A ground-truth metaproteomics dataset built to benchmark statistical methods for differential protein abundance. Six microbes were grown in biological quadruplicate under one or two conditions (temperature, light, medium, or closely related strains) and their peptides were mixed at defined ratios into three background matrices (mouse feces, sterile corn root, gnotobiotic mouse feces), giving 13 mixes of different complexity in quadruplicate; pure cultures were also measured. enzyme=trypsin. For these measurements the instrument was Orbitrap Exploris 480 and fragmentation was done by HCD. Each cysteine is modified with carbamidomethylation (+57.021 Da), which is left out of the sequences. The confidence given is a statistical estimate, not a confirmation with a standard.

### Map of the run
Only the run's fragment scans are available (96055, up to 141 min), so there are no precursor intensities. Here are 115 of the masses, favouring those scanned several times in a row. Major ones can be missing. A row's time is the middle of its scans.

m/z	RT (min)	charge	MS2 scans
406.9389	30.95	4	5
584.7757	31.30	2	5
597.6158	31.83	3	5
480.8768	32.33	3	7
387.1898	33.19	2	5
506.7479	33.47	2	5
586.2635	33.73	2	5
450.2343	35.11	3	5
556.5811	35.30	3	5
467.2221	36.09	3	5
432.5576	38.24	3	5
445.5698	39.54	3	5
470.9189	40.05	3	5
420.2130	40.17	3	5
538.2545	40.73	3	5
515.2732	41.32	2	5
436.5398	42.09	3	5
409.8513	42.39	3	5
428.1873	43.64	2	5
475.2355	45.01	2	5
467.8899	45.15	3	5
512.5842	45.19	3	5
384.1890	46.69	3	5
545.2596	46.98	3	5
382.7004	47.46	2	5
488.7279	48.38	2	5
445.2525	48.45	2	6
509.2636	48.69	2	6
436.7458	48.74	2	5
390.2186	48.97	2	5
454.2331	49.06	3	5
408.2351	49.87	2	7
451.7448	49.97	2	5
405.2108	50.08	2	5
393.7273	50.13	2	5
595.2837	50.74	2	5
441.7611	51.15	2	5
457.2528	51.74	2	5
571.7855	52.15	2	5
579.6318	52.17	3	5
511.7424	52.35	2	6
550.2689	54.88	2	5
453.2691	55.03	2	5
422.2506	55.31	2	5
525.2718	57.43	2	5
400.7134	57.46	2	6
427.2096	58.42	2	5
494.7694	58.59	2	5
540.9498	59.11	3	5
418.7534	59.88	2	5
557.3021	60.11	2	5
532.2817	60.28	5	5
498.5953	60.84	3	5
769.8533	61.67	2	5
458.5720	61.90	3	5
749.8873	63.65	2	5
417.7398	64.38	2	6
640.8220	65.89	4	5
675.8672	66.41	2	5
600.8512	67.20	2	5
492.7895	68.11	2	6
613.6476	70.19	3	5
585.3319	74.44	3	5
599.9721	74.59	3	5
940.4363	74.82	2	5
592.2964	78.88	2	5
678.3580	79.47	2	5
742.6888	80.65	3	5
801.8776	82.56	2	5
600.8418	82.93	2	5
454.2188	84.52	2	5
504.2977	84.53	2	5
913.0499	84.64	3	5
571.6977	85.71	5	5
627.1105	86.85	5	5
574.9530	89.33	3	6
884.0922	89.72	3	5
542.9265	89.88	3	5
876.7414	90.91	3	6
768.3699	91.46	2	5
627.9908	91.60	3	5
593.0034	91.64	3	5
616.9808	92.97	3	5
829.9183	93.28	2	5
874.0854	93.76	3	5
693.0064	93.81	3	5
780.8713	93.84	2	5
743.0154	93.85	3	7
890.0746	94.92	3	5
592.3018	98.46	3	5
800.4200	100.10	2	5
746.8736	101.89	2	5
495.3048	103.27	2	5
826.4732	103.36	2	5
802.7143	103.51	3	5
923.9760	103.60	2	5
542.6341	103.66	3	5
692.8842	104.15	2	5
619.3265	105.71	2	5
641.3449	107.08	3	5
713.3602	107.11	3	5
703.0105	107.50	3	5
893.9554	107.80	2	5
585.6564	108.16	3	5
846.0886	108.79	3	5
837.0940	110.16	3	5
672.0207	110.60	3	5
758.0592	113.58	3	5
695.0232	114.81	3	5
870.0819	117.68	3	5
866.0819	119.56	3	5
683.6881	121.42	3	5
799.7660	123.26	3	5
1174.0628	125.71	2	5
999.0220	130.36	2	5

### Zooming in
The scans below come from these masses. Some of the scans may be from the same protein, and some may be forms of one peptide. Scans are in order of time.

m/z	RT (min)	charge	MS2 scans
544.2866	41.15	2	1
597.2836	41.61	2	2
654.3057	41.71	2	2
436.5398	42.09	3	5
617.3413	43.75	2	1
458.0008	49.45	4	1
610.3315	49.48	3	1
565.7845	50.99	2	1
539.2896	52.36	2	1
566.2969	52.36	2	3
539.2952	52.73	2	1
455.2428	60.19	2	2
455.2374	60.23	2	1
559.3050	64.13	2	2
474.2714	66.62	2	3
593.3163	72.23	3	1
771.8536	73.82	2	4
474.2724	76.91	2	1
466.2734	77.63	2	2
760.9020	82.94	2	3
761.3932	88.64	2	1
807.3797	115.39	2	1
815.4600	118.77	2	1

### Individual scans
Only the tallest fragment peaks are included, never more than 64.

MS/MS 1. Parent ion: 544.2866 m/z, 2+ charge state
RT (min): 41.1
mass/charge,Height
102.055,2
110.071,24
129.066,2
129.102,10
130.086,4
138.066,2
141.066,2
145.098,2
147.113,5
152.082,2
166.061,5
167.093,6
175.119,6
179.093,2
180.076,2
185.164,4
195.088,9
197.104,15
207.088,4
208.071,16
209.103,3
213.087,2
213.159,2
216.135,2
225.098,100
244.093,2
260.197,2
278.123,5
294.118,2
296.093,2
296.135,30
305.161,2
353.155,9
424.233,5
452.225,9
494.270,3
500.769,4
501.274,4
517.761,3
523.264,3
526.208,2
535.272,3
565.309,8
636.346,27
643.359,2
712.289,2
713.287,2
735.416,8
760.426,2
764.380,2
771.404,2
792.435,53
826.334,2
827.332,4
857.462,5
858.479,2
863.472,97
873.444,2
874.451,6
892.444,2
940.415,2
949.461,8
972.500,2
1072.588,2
Explained peaks: 175.119 -> y1 +R, 494.270 -> y4 +TAF, 565.309 -> y5 +A, 636.346 -> y6 +A, 735.416 -> y7 +V, 792.435 -> y8 +G, 863.472 -> y9 +A, 500.769 -> y10++ +H, 225.098 -> b2 +SH, 296.135 -> b3 +A, 353.155 -> b4 +G, 452.225 -> b5 +V, 523.264 -> b6 +A, 305.161 -> y2-NH3, 207.088 -> b2-H2O, 278.123 -> b3-H2O, 197.104 -> a2, 424.233 -> a5, 129.066 -> int(AG), 209.103 -> int(HA), 110.071 -> immonium H, 501.274 -> y10++ 13C
Best candidate: SHAGVAATAFR
Probability: 99%

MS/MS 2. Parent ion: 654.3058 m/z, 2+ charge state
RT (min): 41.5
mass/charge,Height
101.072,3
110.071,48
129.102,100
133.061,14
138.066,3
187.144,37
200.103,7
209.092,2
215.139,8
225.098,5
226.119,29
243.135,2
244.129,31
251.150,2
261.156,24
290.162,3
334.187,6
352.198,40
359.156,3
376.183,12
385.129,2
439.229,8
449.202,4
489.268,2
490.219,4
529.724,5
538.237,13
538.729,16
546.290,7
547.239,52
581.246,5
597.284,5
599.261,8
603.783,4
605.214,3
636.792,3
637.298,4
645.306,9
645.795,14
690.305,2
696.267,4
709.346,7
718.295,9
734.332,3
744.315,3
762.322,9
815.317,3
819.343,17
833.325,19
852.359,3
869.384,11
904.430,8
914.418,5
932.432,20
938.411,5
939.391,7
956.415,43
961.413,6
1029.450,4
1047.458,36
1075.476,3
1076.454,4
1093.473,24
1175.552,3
Explained peaks: 133.061 -> y1 +N, 261.156 -> y2 +K, 376.183 -> y3 +D, 489.268 -> y4 +L, 546.290 -> y5 +G, 709.346 -> y6 +Y, 869.384 -> y7 +C, 956.415 -> y8 +S, 1093.473 -> y9 +H, 547.239 -> y9++, 603.783 -> y10++ +L, 215.139 -> b2 +TL, 352.198 -> b3 +H, 439.229 -> b4 +S, 599.261 -> b5 +C, 762.322 -> b6 +Y, 819.343 -> b7 +G, 932.432 -> b8 +L, 1047.458 -> b9 +D, 1175.552 -> b10 +K, 244.129 -> y2-NH3, 359.156 -> y3-NH3, 852.359 -> y7-NH3, 938.411 -> y8-H2O, 939.391 -> y8-NH3, 1076.454 -> y9-NH3, 538.237 -> y9-H2O++, 538.729 -> y9-NH3++, 334.187 -> b3-H2O, 581.246 -> b5-H2O, 744.315 -> b6-H2O, 914.418 -> b8-H2O, 1029.450 -> b9-H2O, 187.144 -> a2, 734.332 -> a6, 904.430 -> a8, 645.306 -> prec-H2O++, 645.795 -> prec-NH3++, 225.098 -> int(HS), 251.150 -> int(LH), 385.129 -> int(HSC), 449.202 -> int(YGLD), 110.071 -> immonium H
Best candidate: TLHSCYGLDKN
Probability: 99%

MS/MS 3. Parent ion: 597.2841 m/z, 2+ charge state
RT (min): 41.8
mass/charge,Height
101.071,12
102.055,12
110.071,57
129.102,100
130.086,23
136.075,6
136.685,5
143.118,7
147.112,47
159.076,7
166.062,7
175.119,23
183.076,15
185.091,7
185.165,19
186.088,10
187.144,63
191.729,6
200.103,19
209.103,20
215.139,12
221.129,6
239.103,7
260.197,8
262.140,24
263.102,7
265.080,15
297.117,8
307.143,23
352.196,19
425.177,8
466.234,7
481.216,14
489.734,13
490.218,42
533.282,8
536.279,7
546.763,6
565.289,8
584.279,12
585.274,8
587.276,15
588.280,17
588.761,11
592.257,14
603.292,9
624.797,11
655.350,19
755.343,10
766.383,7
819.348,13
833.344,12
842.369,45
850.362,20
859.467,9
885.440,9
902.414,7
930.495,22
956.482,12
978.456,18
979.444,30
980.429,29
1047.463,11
Relative to scan 2, this peptide measures about 114.04 Da lighter. Shared peaks include that scan's b2, b3, b7 and b9. Moved by the same mass: that scan's y2 to 147.112 (y1 here), y3 to 262.140 (y2 here), y7 to 755.343 (y6 here), y8 to 842.369 (y7 here), y9 to 979.444 (y8 here).
Explained peaks: 147.112 -> y1 +K, 262.140 -> y2 +D, 755.343 -> y6, 842.369 -> y7 +S, 979.444 -> y8 +H, 490.218 -> y8++, 546.763 -> y9++ +L, 215.139 -> b2 +TL, 352.196 -> b3 +H, 819.348 -> b7, 1047.463 -> b9 +LD, 129.102 -> y1-H2O, 130.086 -> y1-NH3, 481.216 -> y8-H2O++, 187.144 -> a2, 588.280 -> prec-H2O++, 588.761 -> prec-NH3++, 110.071 -> immonium H, 136.075 -> immonium Y
Best candidate: TLHSCYGLDK
Probability: 99%

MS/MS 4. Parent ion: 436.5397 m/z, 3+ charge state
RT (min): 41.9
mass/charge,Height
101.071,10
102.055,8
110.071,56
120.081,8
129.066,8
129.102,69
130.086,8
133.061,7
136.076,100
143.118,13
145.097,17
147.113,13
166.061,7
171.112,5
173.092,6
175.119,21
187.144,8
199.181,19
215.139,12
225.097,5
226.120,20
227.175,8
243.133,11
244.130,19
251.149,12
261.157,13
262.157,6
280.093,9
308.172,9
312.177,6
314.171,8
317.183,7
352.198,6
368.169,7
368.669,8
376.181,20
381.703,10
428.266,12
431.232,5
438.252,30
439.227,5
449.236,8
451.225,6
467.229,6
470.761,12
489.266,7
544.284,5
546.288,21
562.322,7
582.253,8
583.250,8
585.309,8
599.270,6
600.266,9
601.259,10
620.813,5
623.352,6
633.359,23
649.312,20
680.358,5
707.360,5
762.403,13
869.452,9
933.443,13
Same neutral mass as scan 2, at another charge and at about the same time. Recurring here: that scan's b3, b4, b5, y1, y2, y3, y4 and y5.
Explained peaks: 133.061 -> y1 +N, 261.157 -> y2 +K, 376.181 -> y3 +D, 489.266 -> y4 +L, 546.288 -> y5 +G, 215.139 -> b2 +TL, 352.198 -> b3 +H, 439.227 -> b4 +S, 599.270 -> b5 +C, 244.130 -> y2-NH3, 187.144 -> a2, 110.071 -> immonium H, 136.076 -> immonium Y
Best candidate: TLHSCYGLDKN
Probability: 99%

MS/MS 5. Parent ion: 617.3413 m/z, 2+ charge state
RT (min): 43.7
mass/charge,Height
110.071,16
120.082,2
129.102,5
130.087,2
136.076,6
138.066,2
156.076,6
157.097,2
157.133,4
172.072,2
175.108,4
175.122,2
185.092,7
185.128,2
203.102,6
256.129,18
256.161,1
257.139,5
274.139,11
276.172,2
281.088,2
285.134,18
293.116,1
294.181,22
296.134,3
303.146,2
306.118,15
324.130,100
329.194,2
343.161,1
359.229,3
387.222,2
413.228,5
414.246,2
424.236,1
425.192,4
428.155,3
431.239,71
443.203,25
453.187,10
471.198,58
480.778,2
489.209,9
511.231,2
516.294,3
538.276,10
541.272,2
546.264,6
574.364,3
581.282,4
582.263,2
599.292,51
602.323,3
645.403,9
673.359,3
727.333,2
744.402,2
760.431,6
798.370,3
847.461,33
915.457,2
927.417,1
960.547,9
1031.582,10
Explained peaks: 175.122 -> y1 +R, 574.364 -> y5, 645.403 -> y6 +A, 760.431 -> y7 +D, 847.461 -> y8 +S, 424.236 -> y8++, 960.547 -> y9 +I, 480.778 -> y9++, 1031.582 -> y10 +A, 516.294 -> y10++, 203.102 -> b2 +TT, 274.139 -> b3 +A, 387.222 -> b4 +I, 185.092 -> b2-H2O, 256.129 -> b3-H2O, 175.108 -> a2, 359.229 -> a4
Best candidate: TTAISDAGLTKR
Probability: 99%
Probably mixed in: GNFGNAASTPAAR, 2+, precursor 617.31. Ions: 172.072 -> b2, 414.246 -> y4, 602.323 -> y6, 673.359 -> y7, 744.402 -> y8, 915.457 -> y10

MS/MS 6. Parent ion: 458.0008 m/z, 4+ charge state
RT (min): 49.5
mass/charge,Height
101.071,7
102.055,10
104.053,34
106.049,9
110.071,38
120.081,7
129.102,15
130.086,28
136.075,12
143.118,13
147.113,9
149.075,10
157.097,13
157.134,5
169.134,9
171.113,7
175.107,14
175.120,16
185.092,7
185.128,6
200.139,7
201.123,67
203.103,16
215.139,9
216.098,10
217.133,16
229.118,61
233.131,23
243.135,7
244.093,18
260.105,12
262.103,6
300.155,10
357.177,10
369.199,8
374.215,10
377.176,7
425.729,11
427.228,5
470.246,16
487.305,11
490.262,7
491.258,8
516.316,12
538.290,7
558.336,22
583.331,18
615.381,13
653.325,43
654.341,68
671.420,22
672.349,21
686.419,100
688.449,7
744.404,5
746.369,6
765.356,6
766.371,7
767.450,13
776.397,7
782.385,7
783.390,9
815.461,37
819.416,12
Explained peaks: 175.120 -> y1 +R, 369.199 -> y3 +GH, 470.246 -> y4 +T, 583.331 -> y5 +L, 767.450 -> y7 +LA, 203.103 -> b2 +TT, 185.092 -> b2-H2O, 819.416 -> b16-NH3++, 175.107 -> a2, 101.071 -> immonium Q, 110.071 -> immonium H
Best candidate: TTTTAHLAQHLALTGHR
Probability: 90%
Probably mixed in: VEAVNAALK, 2+, precursor 457.77. Ions: 147.113 -> y1, 229.118 -> b2, 300.155 -> b3, 516.316 -> y5, 615.381 -> y6, 686.419 -> y7, 815.461 -> y8

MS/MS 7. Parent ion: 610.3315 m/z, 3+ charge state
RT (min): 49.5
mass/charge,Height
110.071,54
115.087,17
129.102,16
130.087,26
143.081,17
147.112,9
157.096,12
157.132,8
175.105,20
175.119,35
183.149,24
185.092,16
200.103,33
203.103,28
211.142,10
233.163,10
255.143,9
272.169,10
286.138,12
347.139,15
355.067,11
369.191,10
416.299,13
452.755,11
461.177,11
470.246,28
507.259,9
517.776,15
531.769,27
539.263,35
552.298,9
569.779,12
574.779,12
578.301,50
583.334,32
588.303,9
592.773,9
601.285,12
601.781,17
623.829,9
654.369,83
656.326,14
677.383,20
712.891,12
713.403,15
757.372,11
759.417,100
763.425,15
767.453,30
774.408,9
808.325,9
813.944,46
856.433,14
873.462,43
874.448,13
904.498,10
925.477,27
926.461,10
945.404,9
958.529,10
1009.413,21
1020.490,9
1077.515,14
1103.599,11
The same neutral mass as scan 6, in a different charge state and at about the same time. Recurring here: that scan's b2, y1, y4, y5 and y7.
Explained peaks: 175.119 -> y1 +R, 470.246 -> y4 +TGH, 583.334 -> y5 +L, 654.369 -> y6 +A, 767.453 -> y7 +L, 904.498 -> y8 +H, 452.755 -> y8++, 1103.599 -> y10 +AQ, 552.298 -> y10++, 677.383 -> y12++ +HL, 712.891 -> y13++ +A, 763.425 -> y14++ +T, 813.944 -> y15++ +T, 203.103 -> b2 +TT, 925.477 -> b9, 531.769 -> b10++ +H, 588.303 -> b11++ +L, 623.829 -> b12++ +A, 759.417 -> b15++ +LTG, 185.092 -> b2-H2O, 286.138 -> b3-H2O, 175.105 -> a2, 200.103 -> int(AQ), 110.071 -> immonium H
Best candidate: TTTTAHLAQHLALTGHR
Probability: 99%

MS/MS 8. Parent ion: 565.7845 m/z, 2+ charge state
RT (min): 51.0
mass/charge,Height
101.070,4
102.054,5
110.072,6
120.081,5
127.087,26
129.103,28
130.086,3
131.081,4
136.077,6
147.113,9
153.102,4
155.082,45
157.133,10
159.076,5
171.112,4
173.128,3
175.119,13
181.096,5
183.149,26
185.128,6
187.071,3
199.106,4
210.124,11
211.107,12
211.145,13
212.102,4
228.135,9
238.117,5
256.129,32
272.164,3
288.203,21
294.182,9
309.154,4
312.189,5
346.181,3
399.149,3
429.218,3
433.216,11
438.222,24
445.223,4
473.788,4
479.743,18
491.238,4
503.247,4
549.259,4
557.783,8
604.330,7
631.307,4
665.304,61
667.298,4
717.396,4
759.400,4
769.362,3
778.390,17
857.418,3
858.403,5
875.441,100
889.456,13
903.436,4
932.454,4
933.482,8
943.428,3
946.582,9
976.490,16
Explained peaks: 175.119 -> y1 +R, 346.181 -> y3 +GN, 433.216 -> y4 +S, 665.304 -> y6 +TM, 778.390 -> y7 +I, 875.441 -> y8 +P, 438.222 -> y8++, 976.490 -> y9 +T, 155.082 -> b2 +GP, 256.129 -> b3 +T, 429.218 -> y8-H2O++, 479.743 -> y9-H2O++, 238.117 -> b3-H2O, 127.087 -> a2, 228.135 -> a3, 171.112 -> int(PT-CO), 181.096 -> int(PT-H2O), 183.149 -> int(PI-CO), 199.106 -> int(PT), 211.145 -> int(PI)
Best candidate: GPTPITMSGNR
Probability: 99%

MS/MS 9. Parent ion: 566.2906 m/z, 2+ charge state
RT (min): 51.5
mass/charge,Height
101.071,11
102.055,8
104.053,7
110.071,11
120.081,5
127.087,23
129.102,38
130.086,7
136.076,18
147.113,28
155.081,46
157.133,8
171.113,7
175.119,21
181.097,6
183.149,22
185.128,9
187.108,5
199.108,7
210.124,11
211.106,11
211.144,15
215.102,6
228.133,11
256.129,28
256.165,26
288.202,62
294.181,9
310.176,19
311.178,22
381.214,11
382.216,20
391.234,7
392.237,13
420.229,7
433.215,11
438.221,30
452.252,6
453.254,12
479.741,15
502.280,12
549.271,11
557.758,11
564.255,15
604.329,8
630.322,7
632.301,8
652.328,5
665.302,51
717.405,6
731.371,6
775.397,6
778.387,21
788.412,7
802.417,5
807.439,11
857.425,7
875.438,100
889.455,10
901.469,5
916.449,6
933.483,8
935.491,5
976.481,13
Explained peaks: 175.119 -> y1 +R, 433.215 -> y4 +SGN, 564.255 -> y5 +M, 665.302 -> y6 +T, 778.387 -> y7 +I, 875.438 -> y8 +P, 438.221 -> y8++, 976.481 -> y9 +T, 155.081 -> b2 +GP, 256.129 -> b3 +T, 857.425 -> y8-H2O, 479.741 -> y9-H2O++, 127.087 -> a2, 228.133 -> a3, 171.113 -> int(PT-CO), 181.097 -> int(PT-H2O), 183.149 -> int(PI-CO), 199.108 -> int(PT), 211.144 -> int(PI), 104.053 -> immonium M
Best candidate: GPTPITMSGNR selected as M+1
Probability: 99%

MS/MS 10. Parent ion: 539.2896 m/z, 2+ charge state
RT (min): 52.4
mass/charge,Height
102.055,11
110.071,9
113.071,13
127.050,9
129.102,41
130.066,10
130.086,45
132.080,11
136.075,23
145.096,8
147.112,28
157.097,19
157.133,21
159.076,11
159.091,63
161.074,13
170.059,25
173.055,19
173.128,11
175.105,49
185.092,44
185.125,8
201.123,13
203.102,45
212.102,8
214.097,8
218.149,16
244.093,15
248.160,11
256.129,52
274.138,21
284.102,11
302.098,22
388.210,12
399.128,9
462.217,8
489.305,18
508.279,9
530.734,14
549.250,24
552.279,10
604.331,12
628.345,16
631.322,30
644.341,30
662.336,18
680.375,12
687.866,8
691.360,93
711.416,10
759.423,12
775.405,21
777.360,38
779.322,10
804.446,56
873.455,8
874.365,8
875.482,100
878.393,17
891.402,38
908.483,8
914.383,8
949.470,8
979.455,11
Relative to scan 5, the neutral mass is about 156.10 Da lighter. Shared peaks include that scan's b2 and b3. Shifted by that mass: that scan's y6 to 489.305 (y5 here), y7 to 604.331 (y6 here), y8 to 691.360 (y7 here), y9 to 804.446 (y8 here), y10 to 875.482 (y9 here).
Explained peaks: 147.112 -> y1 +K, 248.160 -> y2 +T, 489.305 -> y5 +AGL, 604.331 -> y6 +D, 691.360 -> y7 +S, 804.446 -> y8 +I, 875.482 -> y9 +A, 203.102 -> b2 +TT, 274.138 -> b3 +A, 129.102 -> y1-H2O, 130.086 -> y1-NH3, 185.092 -> b2-H2O, 256.129 -> b3-H2O, 175.105 -> a2, 173.128 -> int(IS-CO), 201.123 -> int(IS), 244.093 -> int(DAG)
Best candidate: TTAISDAGLTK
Probability: 90%
Probably mixed in: WNDLSDEAK, 2+, precursor 539.24. Ions: 218.149 -> y2, 462.217 -> y4, 549.250 -> y5, 662.336 -> y6, 777.360 -> y7, 891.402 -> y8

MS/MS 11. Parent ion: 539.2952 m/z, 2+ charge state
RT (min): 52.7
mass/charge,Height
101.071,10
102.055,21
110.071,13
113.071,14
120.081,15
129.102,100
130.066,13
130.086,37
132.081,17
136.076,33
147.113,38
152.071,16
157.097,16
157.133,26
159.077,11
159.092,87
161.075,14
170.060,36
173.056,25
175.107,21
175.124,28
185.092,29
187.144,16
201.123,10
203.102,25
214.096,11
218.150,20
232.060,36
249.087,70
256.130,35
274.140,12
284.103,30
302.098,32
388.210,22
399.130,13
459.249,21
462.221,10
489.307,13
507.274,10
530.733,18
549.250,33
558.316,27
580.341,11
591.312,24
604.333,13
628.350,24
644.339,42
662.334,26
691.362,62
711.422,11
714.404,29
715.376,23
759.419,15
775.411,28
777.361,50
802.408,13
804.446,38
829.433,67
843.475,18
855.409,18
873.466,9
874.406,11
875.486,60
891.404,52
Same precursor as scan 10 and at about the same time. Shared peaks include that scan's b2, b3, y1, y5, y6, y7, y8 and y9.
Explained peaks: 147.113 -> y1 +K, 489.307 -> y5, 604.333 -> y6 +D, 691.362 -> y7 +S, 804.446 -> y8 +I, 875.486 -> y9 +A, 203.102 -> b2 +TT, 274.140 -> b3 +A, 129.102 -> y1-H2O, 130.086 -> y1-NH3, 185.092 -> b2-H2O, 256.130 -> b3-H2O, 175.107 -> a2
Best candidate: TTAISDAGLTK
Probability: 99%
Probably mixed in: WNDLSDEAK, 2+, precursor 539.24. Ions: 218.150 -> y2, 462.221 -> y4, 549.250 -> y5, 662.334 -> y6, 777.361 -> y7, 891.404 -> y8

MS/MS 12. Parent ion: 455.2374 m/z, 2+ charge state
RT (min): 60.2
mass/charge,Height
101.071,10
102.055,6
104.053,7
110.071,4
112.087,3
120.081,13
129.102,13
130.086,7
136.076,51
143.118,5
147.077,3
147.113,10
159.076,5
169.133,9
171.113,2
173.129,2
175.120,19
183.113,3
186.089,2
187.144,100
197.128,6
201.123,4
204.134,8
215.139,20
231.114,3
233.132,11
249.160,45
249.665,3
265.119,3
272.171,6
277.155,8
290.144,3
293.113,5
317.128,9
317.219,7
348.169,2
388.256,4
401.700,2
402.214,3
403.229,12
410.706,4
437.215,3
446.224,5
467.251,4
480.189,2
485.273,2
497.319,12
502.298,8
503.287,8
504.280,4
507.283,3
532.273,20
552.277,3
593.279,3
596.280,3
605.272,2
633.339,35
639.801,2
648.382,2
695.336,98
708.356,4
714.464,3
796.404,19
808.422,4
Explained peaks: 175.120 -> y1 +R, 290.144 -> y2 +D, 403.229 -> y3 +L, 532.273 -> y4 +E, 695.336 -> y5 +Y, 348.169 -> y5++, 808.422 -> y6 +L, 215.139 -> b2 +TL, 197.128 -> b2-H2O, 187.144 -> a2, 446.224 -> prec-H2O++, 265.119 -> int(YE-CO), 293.113 -> int(YE), 102.055 -> immonium E, 112.087 -> immonium R-NH3, 136.076 -> immonium Y
Best candidate: TLYELDR
Probability: 99%
Probably mixed in: LYMNAIGK, 2+, precursor 455.25. Ions: 147.113 -> y1, 204.134 -> y2, 277.155 -> b2, 317.219 -> y3, 388.256 -> y4, 502.298 -> y5, 593.279 -> b5, 633.339 -> y6, 796.404 -> y7

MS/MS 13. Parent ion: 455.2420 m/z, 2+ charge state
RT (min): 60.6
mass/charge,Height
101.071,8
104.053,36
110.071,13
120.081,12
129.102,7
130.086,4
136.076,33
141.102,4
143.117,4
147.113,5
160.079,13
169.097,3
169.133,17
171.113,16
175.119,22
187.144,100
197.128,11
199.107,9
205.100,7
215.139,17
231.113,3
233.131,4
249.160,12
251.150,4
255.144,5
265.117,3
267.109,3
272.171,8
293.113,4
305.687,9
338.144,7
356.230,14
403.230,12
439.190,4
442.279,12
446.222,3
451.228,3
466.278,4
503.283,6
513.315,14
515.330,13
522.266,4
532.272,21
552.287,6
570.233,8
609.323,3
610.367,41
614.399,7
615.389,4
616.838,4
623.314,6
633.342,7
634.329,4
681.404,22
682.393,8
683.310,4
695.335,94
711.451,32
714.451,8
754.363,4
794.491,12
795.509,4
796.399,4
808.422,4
The same precursor as scan 12 and at about the same time. The peaks in common include that scan's b2, y1, y3, y4, y5 and y6.
Explained peaks: 175.119 -> y1 +R, 403.230 -> y3 +LD, 532.272 -> y4 +E, 695.335 -> y5 +Y, 808.422 -> y6 +L, 215.139 -> b2 +TL, 197.128 -> b2-H2O, 187.144 -> a2, 136.076 -> immonium Y
Best candidate: TLYELDR
Probability: 90%

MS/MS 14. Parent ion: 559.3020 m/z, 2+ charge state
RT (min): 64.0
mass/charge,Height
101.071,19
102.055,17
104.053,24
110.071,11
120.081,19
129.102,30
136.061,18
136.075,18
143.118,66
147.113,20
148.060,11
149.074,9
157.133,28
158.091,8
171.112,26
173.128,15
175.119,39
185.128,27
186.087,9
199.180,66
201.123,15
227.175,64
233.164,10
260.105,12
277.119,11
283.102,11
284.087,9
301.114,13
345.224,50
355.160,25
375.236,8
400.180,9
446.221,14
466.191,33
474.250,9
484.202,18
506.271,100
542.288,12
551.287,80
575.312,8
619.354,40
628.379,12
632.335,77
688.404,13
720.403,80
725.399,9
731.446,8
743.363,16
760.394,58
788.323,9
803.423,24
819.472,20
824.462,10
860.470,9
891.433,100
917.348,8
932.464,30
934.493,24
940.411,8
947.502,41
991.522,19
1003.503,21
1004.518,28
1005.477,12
Explained peaks: 175.119 -> y1 +R, 375.236 -> y3 +IS, 575.312 -> y5 +AE, 632.335 -> y6 +G, 760.394 -> y7 +Q, 891.433 -> y8 +M, 446.221 -> y8++, 1004.518 -> y9 +L, 227.175 -> b2 +IL, 158.091 -> y1-NH3, 199.180 -> a2, 101.071 -> immonium Q, 102.055 -> immonium E, 104.053 -> immonium M
Best candidate: ILMQGAEISR
Probability: 99%
Probably mixed in: QGDVTLPAYR, 2+, precursor 560.29. Ions: 186.087 -> b2, 301.114 -> b3, 400.180 -> b4, 506.271 -> y4, 619.354 -> y5, 720.403 -> y6, 819.472 -> y7, 934.493 -> y8, 991.522 -> y9

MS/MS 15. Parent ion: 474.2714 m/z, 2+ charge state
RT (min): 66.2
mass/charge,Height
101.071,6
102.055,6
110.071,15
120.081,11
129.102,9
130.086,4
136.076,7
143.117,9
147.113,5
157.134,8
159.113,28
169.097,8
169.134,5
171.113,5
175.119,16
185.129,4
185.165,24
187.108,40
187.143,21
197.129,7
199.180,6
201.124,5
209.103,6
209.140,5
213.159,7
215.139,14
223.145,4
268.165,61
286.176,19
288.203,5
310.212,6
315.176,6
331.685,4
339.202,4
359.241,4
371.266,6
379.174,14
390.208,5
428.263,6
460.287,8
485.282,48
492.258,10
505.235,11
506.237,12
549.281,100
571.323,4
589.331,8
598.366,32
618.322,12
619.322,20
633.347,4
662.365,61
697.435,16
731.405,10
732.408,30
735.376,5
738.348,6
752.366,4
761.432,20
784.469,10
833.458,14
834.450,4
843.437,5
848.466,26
Explained peaks: 175.119 -> y1 +R, 379.174 -> y3 +GM[+15.9949], 492.258 -> y4 +I, 549.281 -> y5 +G, 662.365 -> y6 +I, 331.685 -> y6++, 761.432 -> y7 +V, 848.466 -> y8 +S, 187.108 -> b2 +VS, 286.176 -> b3 +V, 315.176 -> y3-CH4SO, 428.263 -> y4-CH4SO, 485.282 -> y5-CH4SO, 598.366 -> y6-CH4SO, 697.435 -> y7-CH4SO, 784.469 -> y8-CH4SO, 169.097 -> b2-H2O, 268.165 -> b3-H2O, 159.113 -> a2, 143.117 -> int(IG-CO), 171.113 -> int(IG), 185.165 -> int(VI-CO), 213.159 -> int(VI)
Best candidate: VSVIGIGM[+15.9949]R
Probability: 99%

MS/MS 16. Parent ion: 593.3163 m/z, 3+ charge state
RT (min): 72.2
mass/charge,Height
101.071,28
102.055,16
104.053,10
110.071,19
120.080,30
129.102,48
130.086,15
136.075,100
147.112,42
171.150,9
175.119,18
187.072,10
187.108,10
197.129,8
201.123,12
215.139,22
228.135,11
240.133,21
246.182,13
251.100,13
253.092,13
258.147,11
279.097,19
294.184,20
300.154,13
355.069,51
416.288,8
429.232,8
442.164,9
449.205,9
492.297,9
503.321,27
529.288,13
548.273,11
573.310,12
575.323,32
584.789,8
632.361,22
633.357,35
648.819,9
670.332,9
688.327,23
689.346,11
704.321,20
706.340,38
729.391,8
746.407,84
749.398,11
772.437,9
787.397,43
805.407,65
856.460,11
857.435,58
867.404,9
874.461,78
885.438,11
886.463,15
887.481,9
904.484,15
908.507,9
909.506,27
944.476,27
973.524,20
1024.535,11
Explained peaks: 147.112 -> y1 +K, 246.182 -> y2 +V, 416.288 -> y4 +GL, 503.321 -> y5 +S, 632.361 -> y6 +E, 746.407 -> y7 +N, 874.461 -> y8 +Q, 973.524 -> y9 +V, 258.147 -> b2 +EK, 706.340 -> b6, 805.407 -> b7 +V, 904.484 -> b8 +V, 129.102 -> y1-H2O, 130.086 -> y1-NH3, 729.391 -> y7-NH3, 856.460 -> y8-H2O, 857.435 -> y8-NH3, 240.133 -> b2-H2O, 573.310 -> b5-H2O, 688.327 -> b6-H2O, 787.397 -> b7-H2O, 886.463 -> b8-H2O, 102.055 -> a1, 228.135 -> int(VQ), 449.205 -> int(IGYD), 101.071 -> immonium Q, 136.075 -> immonium Y
Best candidate: EKIGYDVVQNESGLVK
Probability: 99%
Probably mixed in: YDYLTANSLK, 2+, precursor 594.30. Ions: 279.097 -> b2, 442.164 -> b3, 633.357 -> y6, 909.506 -> y8, 1024.535 -> y9

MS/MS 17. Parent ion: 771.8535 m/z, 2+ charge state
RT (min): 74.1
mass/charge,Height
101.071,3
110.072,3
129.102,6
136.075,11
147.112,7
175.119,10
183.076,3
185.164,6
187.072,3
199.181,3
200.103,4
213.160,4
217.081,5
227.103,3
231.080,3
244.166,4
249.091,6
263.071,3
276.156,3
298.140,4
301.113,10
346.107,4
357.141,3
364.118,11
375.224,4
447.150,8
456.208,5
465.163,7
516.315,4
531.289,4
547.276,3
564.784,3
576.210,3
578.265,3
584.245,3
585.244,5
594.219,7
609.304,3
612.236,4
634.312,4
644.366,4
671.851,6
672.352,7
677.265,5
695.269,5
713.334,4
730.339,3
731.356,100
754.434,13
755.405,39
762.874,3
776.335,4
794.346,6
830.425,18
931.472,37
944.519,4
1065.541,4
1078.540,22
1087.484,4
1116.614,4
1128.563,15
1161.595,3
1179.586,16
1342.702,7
Explained peaks: 147.112 -> y1 +K, 276.156 -> y2 +E, 375.224 -> y3 +V, 547.276 -> y5 +GD, 634.312 -> y6 +S, 731.356 -> y7 +P, 830.425 -> y8 +V, 931.472 -> y9 +T, 1078.540 -> y10 +F, 1179.586 -> y11 +T, 217.081 -> b2 +TD, 364.118 -> b3 +M[+15.9949], 465.163 -> b4 +T, 612.236 -> b5 +F, 129.102 -> y1-H2O, 713.334 -> y7-H2O, 1161.595 -> y11-H2O, 346.107 -> b3-H2O, 447.150 -> b4-H2O, 594.219 -> b5-H2O, 695.269 -> b6-H2O, 794.346 -> b7-H2O, 231.080 -> int(M[+15.9949]T-H2O), 249.091 -> int(M[+15.9949]T), 263.071 -> int(DM[+15.9949]), 357.141 -> int(PSGD), 456.208 -> int(PSGDV)
Best candidate: TDM[+15.9949]TFTVPSGDVEK
Probability: 99%

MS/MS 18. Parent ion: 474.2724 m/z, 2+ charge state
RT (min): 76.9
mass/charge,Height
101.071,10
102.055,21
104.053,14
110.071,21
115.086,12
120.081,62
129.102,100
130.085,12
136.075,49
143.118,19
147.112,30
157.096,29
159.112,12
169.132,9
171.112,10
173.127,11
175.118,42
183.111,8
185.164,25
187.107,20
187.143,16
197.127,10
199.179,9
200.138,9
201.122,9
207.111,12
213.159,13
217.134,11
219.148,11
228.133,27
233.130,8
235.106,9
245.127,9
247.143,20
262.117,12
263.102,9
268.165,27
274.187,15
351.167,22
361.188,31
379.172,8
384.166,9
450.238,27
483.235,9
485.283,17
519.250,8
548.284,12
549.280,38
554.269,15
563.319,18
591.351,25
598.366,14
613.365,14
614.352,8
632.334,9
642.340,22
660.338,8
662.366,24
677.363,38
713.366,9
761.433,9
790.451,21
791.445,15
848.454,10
Same precursor as scan 15, but 11 min later. Shared peaks include scan 15's b2, y1, y3, y5, y6, y7 and y8.
Explained peaks: 175.118 -> y1 +R, 379.172 -> y3 +GM[+15.9949], 549.280 -> y5 +GI, 662.366 -> y6 +I, 761.433 -> y7 +V, 848.454 -> y8 +S, 187.107 -> b2 +VS, 485.283 -> y5-CH4SO, 598.366 -> y6-CH4SO, 268.165 -> b3-H2O, 159.112 -> a2, 104.053 -> immonium M
Best candidate: VSVIGIGM[+15.9949]R
Probability: 95%
Probably mixed in: GVLNLVM[+15.9949]GK, 2+, precursor 473.77. Ions: 147.112 -> y1, 157.096 -> b2, 351.167 -> y3, 450.238 -> y4, 563.319 -> y5, 677.363 -> y6, 790.451 -> y7

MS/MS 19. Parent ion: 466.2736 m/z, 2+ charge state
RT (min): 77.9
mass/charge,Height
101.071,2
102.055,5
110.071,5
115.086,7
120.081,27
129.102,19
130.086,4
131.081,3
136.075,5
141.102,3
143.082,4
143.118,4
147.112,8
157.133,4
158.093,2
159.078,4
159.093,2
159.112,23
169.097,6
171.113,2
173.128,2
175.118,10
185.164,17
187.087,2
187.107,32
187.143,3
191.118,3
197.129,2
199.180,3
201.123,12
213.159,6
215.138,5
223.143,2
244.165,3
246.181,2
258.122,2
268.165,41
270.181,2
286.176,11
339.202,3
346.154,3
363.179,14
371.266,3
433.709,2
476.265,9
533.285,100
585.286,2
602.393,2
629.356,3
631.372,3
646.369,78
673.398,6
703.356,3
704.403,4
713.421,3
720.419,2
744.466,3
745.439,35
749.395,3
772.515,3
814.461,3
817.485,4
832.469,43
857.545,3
Against scan 15, this peptide measures about 16.00 Da lighter. Shared peaks include scan 15's b2, b3 and y1. Moved by the same mass: that scan's y3 to 363.179, y4 to 476.265, y5 to 533.285, y6 to 646.369, y7 to 745.439.
Explained peaks: 175.118 -> y1 +R, 363.179 -> y3 +GM, 476.265 -> y4 +I, 533.285 -> y5 +G, 646.369 -> y6 +I, 745.439 -> y7 +V, 832.469 -> y8 +S, 187.107 -> b2 +VS, 286.176 -> b3 +V, 158.093 -> y1-NH3, 346.154 -> y3-NH3, 814.461 -> y8-H2O, 169.097 -> b2-H2O, 268.165 -> b3-H2O, 159.112 -> a2, 143.118 -> int(IG-CO), 171.113 -> int(IG), 185.164 -> int(VI-CO), 213.159 -> int(VI), 270.181 -> int(VIG)
Best candidate: VSVIGIGMR
Probability: 99%

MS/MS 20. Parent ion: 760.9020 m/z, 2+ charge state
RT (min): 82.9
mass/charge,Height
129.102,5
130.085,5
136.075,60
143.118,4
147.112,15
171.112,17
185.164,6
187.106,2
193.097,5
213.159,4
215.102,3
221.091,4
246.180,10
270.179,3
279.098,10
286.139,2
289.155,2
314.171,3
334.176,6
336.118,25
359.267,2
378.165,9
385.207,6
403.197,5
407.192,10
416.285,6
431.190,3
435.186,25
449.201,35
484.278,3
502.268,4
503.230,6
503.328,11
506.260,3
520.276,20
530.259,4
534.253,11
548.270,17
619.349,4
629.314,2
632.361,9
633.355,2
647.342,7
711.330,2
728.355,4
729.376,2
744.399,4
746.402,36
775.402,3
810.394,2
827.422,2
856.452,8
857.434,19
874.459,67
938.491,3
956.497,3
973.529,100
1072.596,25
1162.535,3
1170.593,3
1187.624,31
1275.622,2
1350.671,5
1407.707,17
Compared with scan 16, this peptide measures about 257.14 Da lighter. Recurring here: scan 16's y1, y2, y4, y6, y7, y8 and y9. Moved by the same mass: scan 16's b6 to 449.201 (b4 here), b7 to 548.270 (b5 here), b8 to 647.342 (b6 here).
Explained peaks: 147.112 -> y1 +K, 246.180 -> y2 +V, 359.267 -> y3 +L, 416.285 -> y4 +G, 632.361 -> y6 +ES, 746.402 -> y7 +N, 874.459 -> y8 +Q, 973.529 -> y9 +V, 1072.596 -> y10 +V, 1187.624 -> y11 +D, 1350.671 -> y12 +Y, 1407.707 -> y13 +G, 171.112 -> b2 +IG, 334.176 -> b3 +Y, 449.201 -> b4 +D, 548.270 -> b5 +V, 647.342 -> b6 +V, 775.402 -> b7 +Q, 1162.535 -> b11, 1275.622 -> b12 +L, 129.102 -> y1-H2O, 130.085 -> y1-NH3, 729.376 -> y7-NH3, 856.452 -> y8-H2O, 857.434 -> y8-NH3, 956.497 -> y9-NH3, 1170.593 -> y11-NH3, 431.190 -> b4-H2O, 530.259 -> b5-H2O, 143.118 -> a2, 520.276 -> a5, 185.164 -> int(LV-CO), 187.106 -> int(DV-CO), 193.097 -> int(GY-CO), 213.159 -> int(LV), 215.102 -> int(DV), 221.091 -> int(GY), 270.179 -> int(GLV), 279.098 -> int(YD), 314.171 -> int(DVV), 336.118 -> int(GYD), 378.165 -> int(YDV), 435.186 -> int(GYDV), 136.075 -> immonium Y
Best candidate: IGYDVVQNESGLVK
Probability: 99%

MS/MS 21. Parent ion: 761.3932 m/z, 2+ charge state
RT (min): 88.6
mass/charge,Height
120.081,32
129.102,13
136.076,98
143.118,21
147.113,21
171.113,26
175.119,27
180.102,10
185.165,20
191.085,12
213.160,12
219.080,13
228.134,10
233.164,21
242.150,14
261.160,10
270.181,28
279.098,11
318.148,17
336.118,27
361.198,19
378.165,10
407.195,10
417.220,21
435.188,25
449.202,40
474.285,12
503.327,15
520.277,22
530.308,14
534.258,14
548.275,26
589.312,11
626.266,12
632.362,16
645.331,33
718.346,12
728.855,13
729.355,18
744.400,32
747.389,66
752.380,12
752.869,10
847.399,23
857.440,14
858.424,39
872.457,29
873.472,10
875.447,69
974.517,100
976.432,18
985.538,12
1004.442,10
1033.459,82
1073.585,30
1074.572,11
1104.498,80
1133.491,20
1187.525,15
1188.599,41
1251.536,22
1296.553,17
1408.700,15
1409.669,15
Relative to scan 20, the neutral mass is about 0.98 Da heavier. Shared peaks include scan 20's b2, b4, b5, y1 and y6. Shifted by that mass: that scan's y7 to 747.389, y8 to 875.447, y9 to 974.517, y10 to 1073.585, y13 to 1408.700.
Explained peaks: 147.113 -> y1 +K, 632.362 -> y6, 747.389 -> y7 +N[+0.9840], 875.447 -> y8 +Q, 974.517 -> y9 +V, 1073.585 -> y10 +V, 1408.700 -> y13 +GYD, 171.113 -> b2 +IG, 449.202 -> b4 +YD, 548.275 -> b5 +V, 129.102 -> y1-H2O, 857.440 -> y8-H2O, 858.424 -> y8-NH3, 143.118 -> a2, 520.277 -> a5, 185.165 -> int(LV-CO), 213.160 -> int(LV), 228.134 -> int(VQ), 270.181 -> int(GLV), 279.098 -> int(YD), 336.118 -> int(GYD), 378.165 -> int(YDV), 435.188 -> int(GYDV), 136.076 -> immonium Y
Best candidate: IGYDVVQN[+0.9840]ESGLVK
Probability: 99%

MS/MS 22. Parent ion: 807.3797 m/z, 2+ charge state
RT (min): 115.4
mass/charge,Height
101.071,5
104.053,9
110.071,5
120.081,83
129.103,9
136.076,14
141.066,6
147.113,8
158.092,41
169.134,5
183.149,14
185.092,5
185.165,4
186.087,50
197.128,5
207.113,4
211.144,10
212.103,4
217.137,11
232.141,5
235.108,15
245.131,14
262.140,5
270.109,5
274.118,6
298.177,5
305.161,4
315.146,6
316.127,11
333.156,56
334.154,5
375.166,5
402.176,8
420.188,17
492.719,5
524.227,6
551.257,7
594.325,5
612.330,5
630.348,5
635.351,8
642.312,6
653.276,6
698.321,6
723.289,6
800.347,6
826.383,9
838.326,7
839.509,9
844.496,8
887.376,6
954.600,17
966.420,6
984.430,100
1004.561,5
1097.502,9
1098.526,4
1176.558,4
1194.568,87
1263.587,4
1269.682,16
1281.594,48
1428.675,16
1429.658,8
Explained peaks: 147.113 -> y1 +K, 262.140 -> y2 +D, 653.276 -> y5 +EFD, 800.347 -> y6 +F, 887.376 -> y7 +S, 984.430 -> y8 +P, 492.719 -> y8++, 1194.568 -> y10 +PL, 1281.594 -> y11 +S, 1428.675 -> y12 +F, 186.087 -> b2 +NA, 333.156 -> b3 +F, 420.188 -> b4 +S, 129.103 -> y1-H2O, 966.420 -> y8-H2O, 1176.558 -> y10-H2O, 1263.587 -> y11-H2O, 315.146 -> b3-H2O, 316.127 -> b3-NH3, 402.176 -> b4-H2O, 158.092 -> a2, 305.161 -> a3, 183.149 -> int(PL-CO), 185.092 -> int(SP), 207.113 -> int(FS-CO), 211.144 -> int(PL), 235.108 -> int(FS), 298.177 -> int(SPL), 120.081 -> immonium F
Best candidate: NAFSPLPSFEFDDK
Probability: 99%

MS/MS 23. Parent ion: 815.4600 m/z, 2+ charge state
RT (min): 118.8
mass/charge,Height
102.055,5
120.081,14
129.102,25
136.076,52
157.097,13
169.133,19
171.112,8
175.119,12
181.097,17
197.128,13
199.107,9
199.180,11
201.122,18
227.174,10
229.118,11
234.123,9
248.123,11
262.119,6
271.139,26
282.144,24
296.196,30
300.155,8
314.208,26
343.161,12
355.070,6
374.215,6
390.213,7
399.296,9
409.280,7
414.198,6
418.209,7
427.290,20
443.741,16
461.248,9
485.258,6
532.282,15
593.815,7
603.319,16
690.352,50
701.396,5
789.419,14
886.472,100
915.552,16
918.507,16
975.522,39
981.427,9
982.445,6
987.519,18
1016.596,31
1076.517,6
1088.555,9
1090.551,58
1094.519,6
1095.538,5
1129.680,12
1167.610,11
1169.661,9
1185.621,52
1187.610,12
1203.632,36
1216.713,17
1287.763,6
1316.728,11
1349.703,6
Explained peaks: 175.119 -> y1 +R, 918.507 -> y8, 975.522 -> y9 +G, 1090.551 -> y10 +D, 1203.632 -> y11 +I, 1316.728 -> y12 +L, 201.122 -> b2 +IS, 314.208 -> b3 +I, 427.290 -> b4 +L, 1185.621 -> y11-H2O, 593.815 -> y11-NH3++, 296.196 -> b3-H2O, 409.280 -> b4-H2O, 399.296 -> a4, 102.055 -> immonium E, 136.076 -> immonium Y
Best candidate: ISILIDGPYAELAVR
Probability: 95%
Probably mixed in: GVNFFDTAELYPTTPVSAATQGR, 3+, precursor 814.74. Ions: 157.097 -> b2, 271.139 -> b3, 418.209 -> b4, 461.248 -> y4, 532.282 -> y5, 603.319 -> y6, 690.352 -> y7, 789.419 -> y8, 886.472 -> y9, 981.427 -> b9, 987.519 -> y10, 1094.519 -> b10

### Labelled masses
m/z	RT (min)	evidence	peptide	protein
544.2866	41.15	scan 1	SHAGVAATAFR	aspC
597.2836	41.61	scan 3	TLHSCYGLDK	aspC
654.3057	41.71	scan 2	TLHSCYGLDKN	aspC
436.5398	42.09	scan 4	TLHSCYGLDKN	aspC
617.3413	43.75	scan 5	TTAISDAGLTKR	repAp9
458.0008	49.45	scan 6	TTTTAHLAQHLALTGHR	repAp9
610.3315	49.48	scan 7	TTTTAHLAQHLALTGHR	repAp9
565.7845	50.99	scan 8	GPTPITMSGNR	repAp9
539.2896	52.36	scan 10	TTAISDAGLTK	repAp9
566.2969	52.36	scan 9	GPTPITMSGNR selected as M+1	repAp9
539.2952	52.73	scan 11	TTAISDAGLTK	repAp9
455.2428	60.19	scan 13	TLYELDR	repAp9
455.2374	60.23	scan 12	TLYELDR	repAp9
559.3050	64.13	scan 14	ILMQGAEISR	repAp9
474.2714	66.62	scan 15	VSVIGIGM[+15.9949]R	aspC
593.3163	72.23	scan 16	EKIGYDVVQNESGLVK	aspC
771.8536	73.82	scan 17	TDM[+15.9949]TFTVPSGDVEK	aspC
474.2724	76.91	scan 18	VSVIGIGM[+15.9949]R	aspC
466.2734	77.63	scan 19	VSVIGIGMR	aspC
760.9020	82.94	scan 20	IGYDVVQNESGLVK	aspC
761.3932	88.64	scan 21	IGYDVVQN[+0.9840]ESGLVK	aspC
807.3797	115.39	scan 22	NAFSPLPSFEFDDK	repAp9
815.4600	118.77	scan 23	ISILIDGPYAELAVR	aspC

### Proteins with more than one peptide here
- Scans 1, 2, 3, 4, 15, 16, 17, 18, 19, 20, 21 and 23: 8 peptides of Aspartokinase (aspC, Q1MBB0, Rhizobium johnstonii). These scans cover residues 322-335, 345-380 and 399-424 of its 424 residues.
- Scans 5, 6, 7, 8, 9, 10, 11, 12, 13, 14 and 22: 7 peptides of Replication partitioning protein (repAp9, Q1M8W1, Rhizobium johnstonii). These scans cover residues 2-25, 71-81, 132-148 and 347-365 of its 398 residues.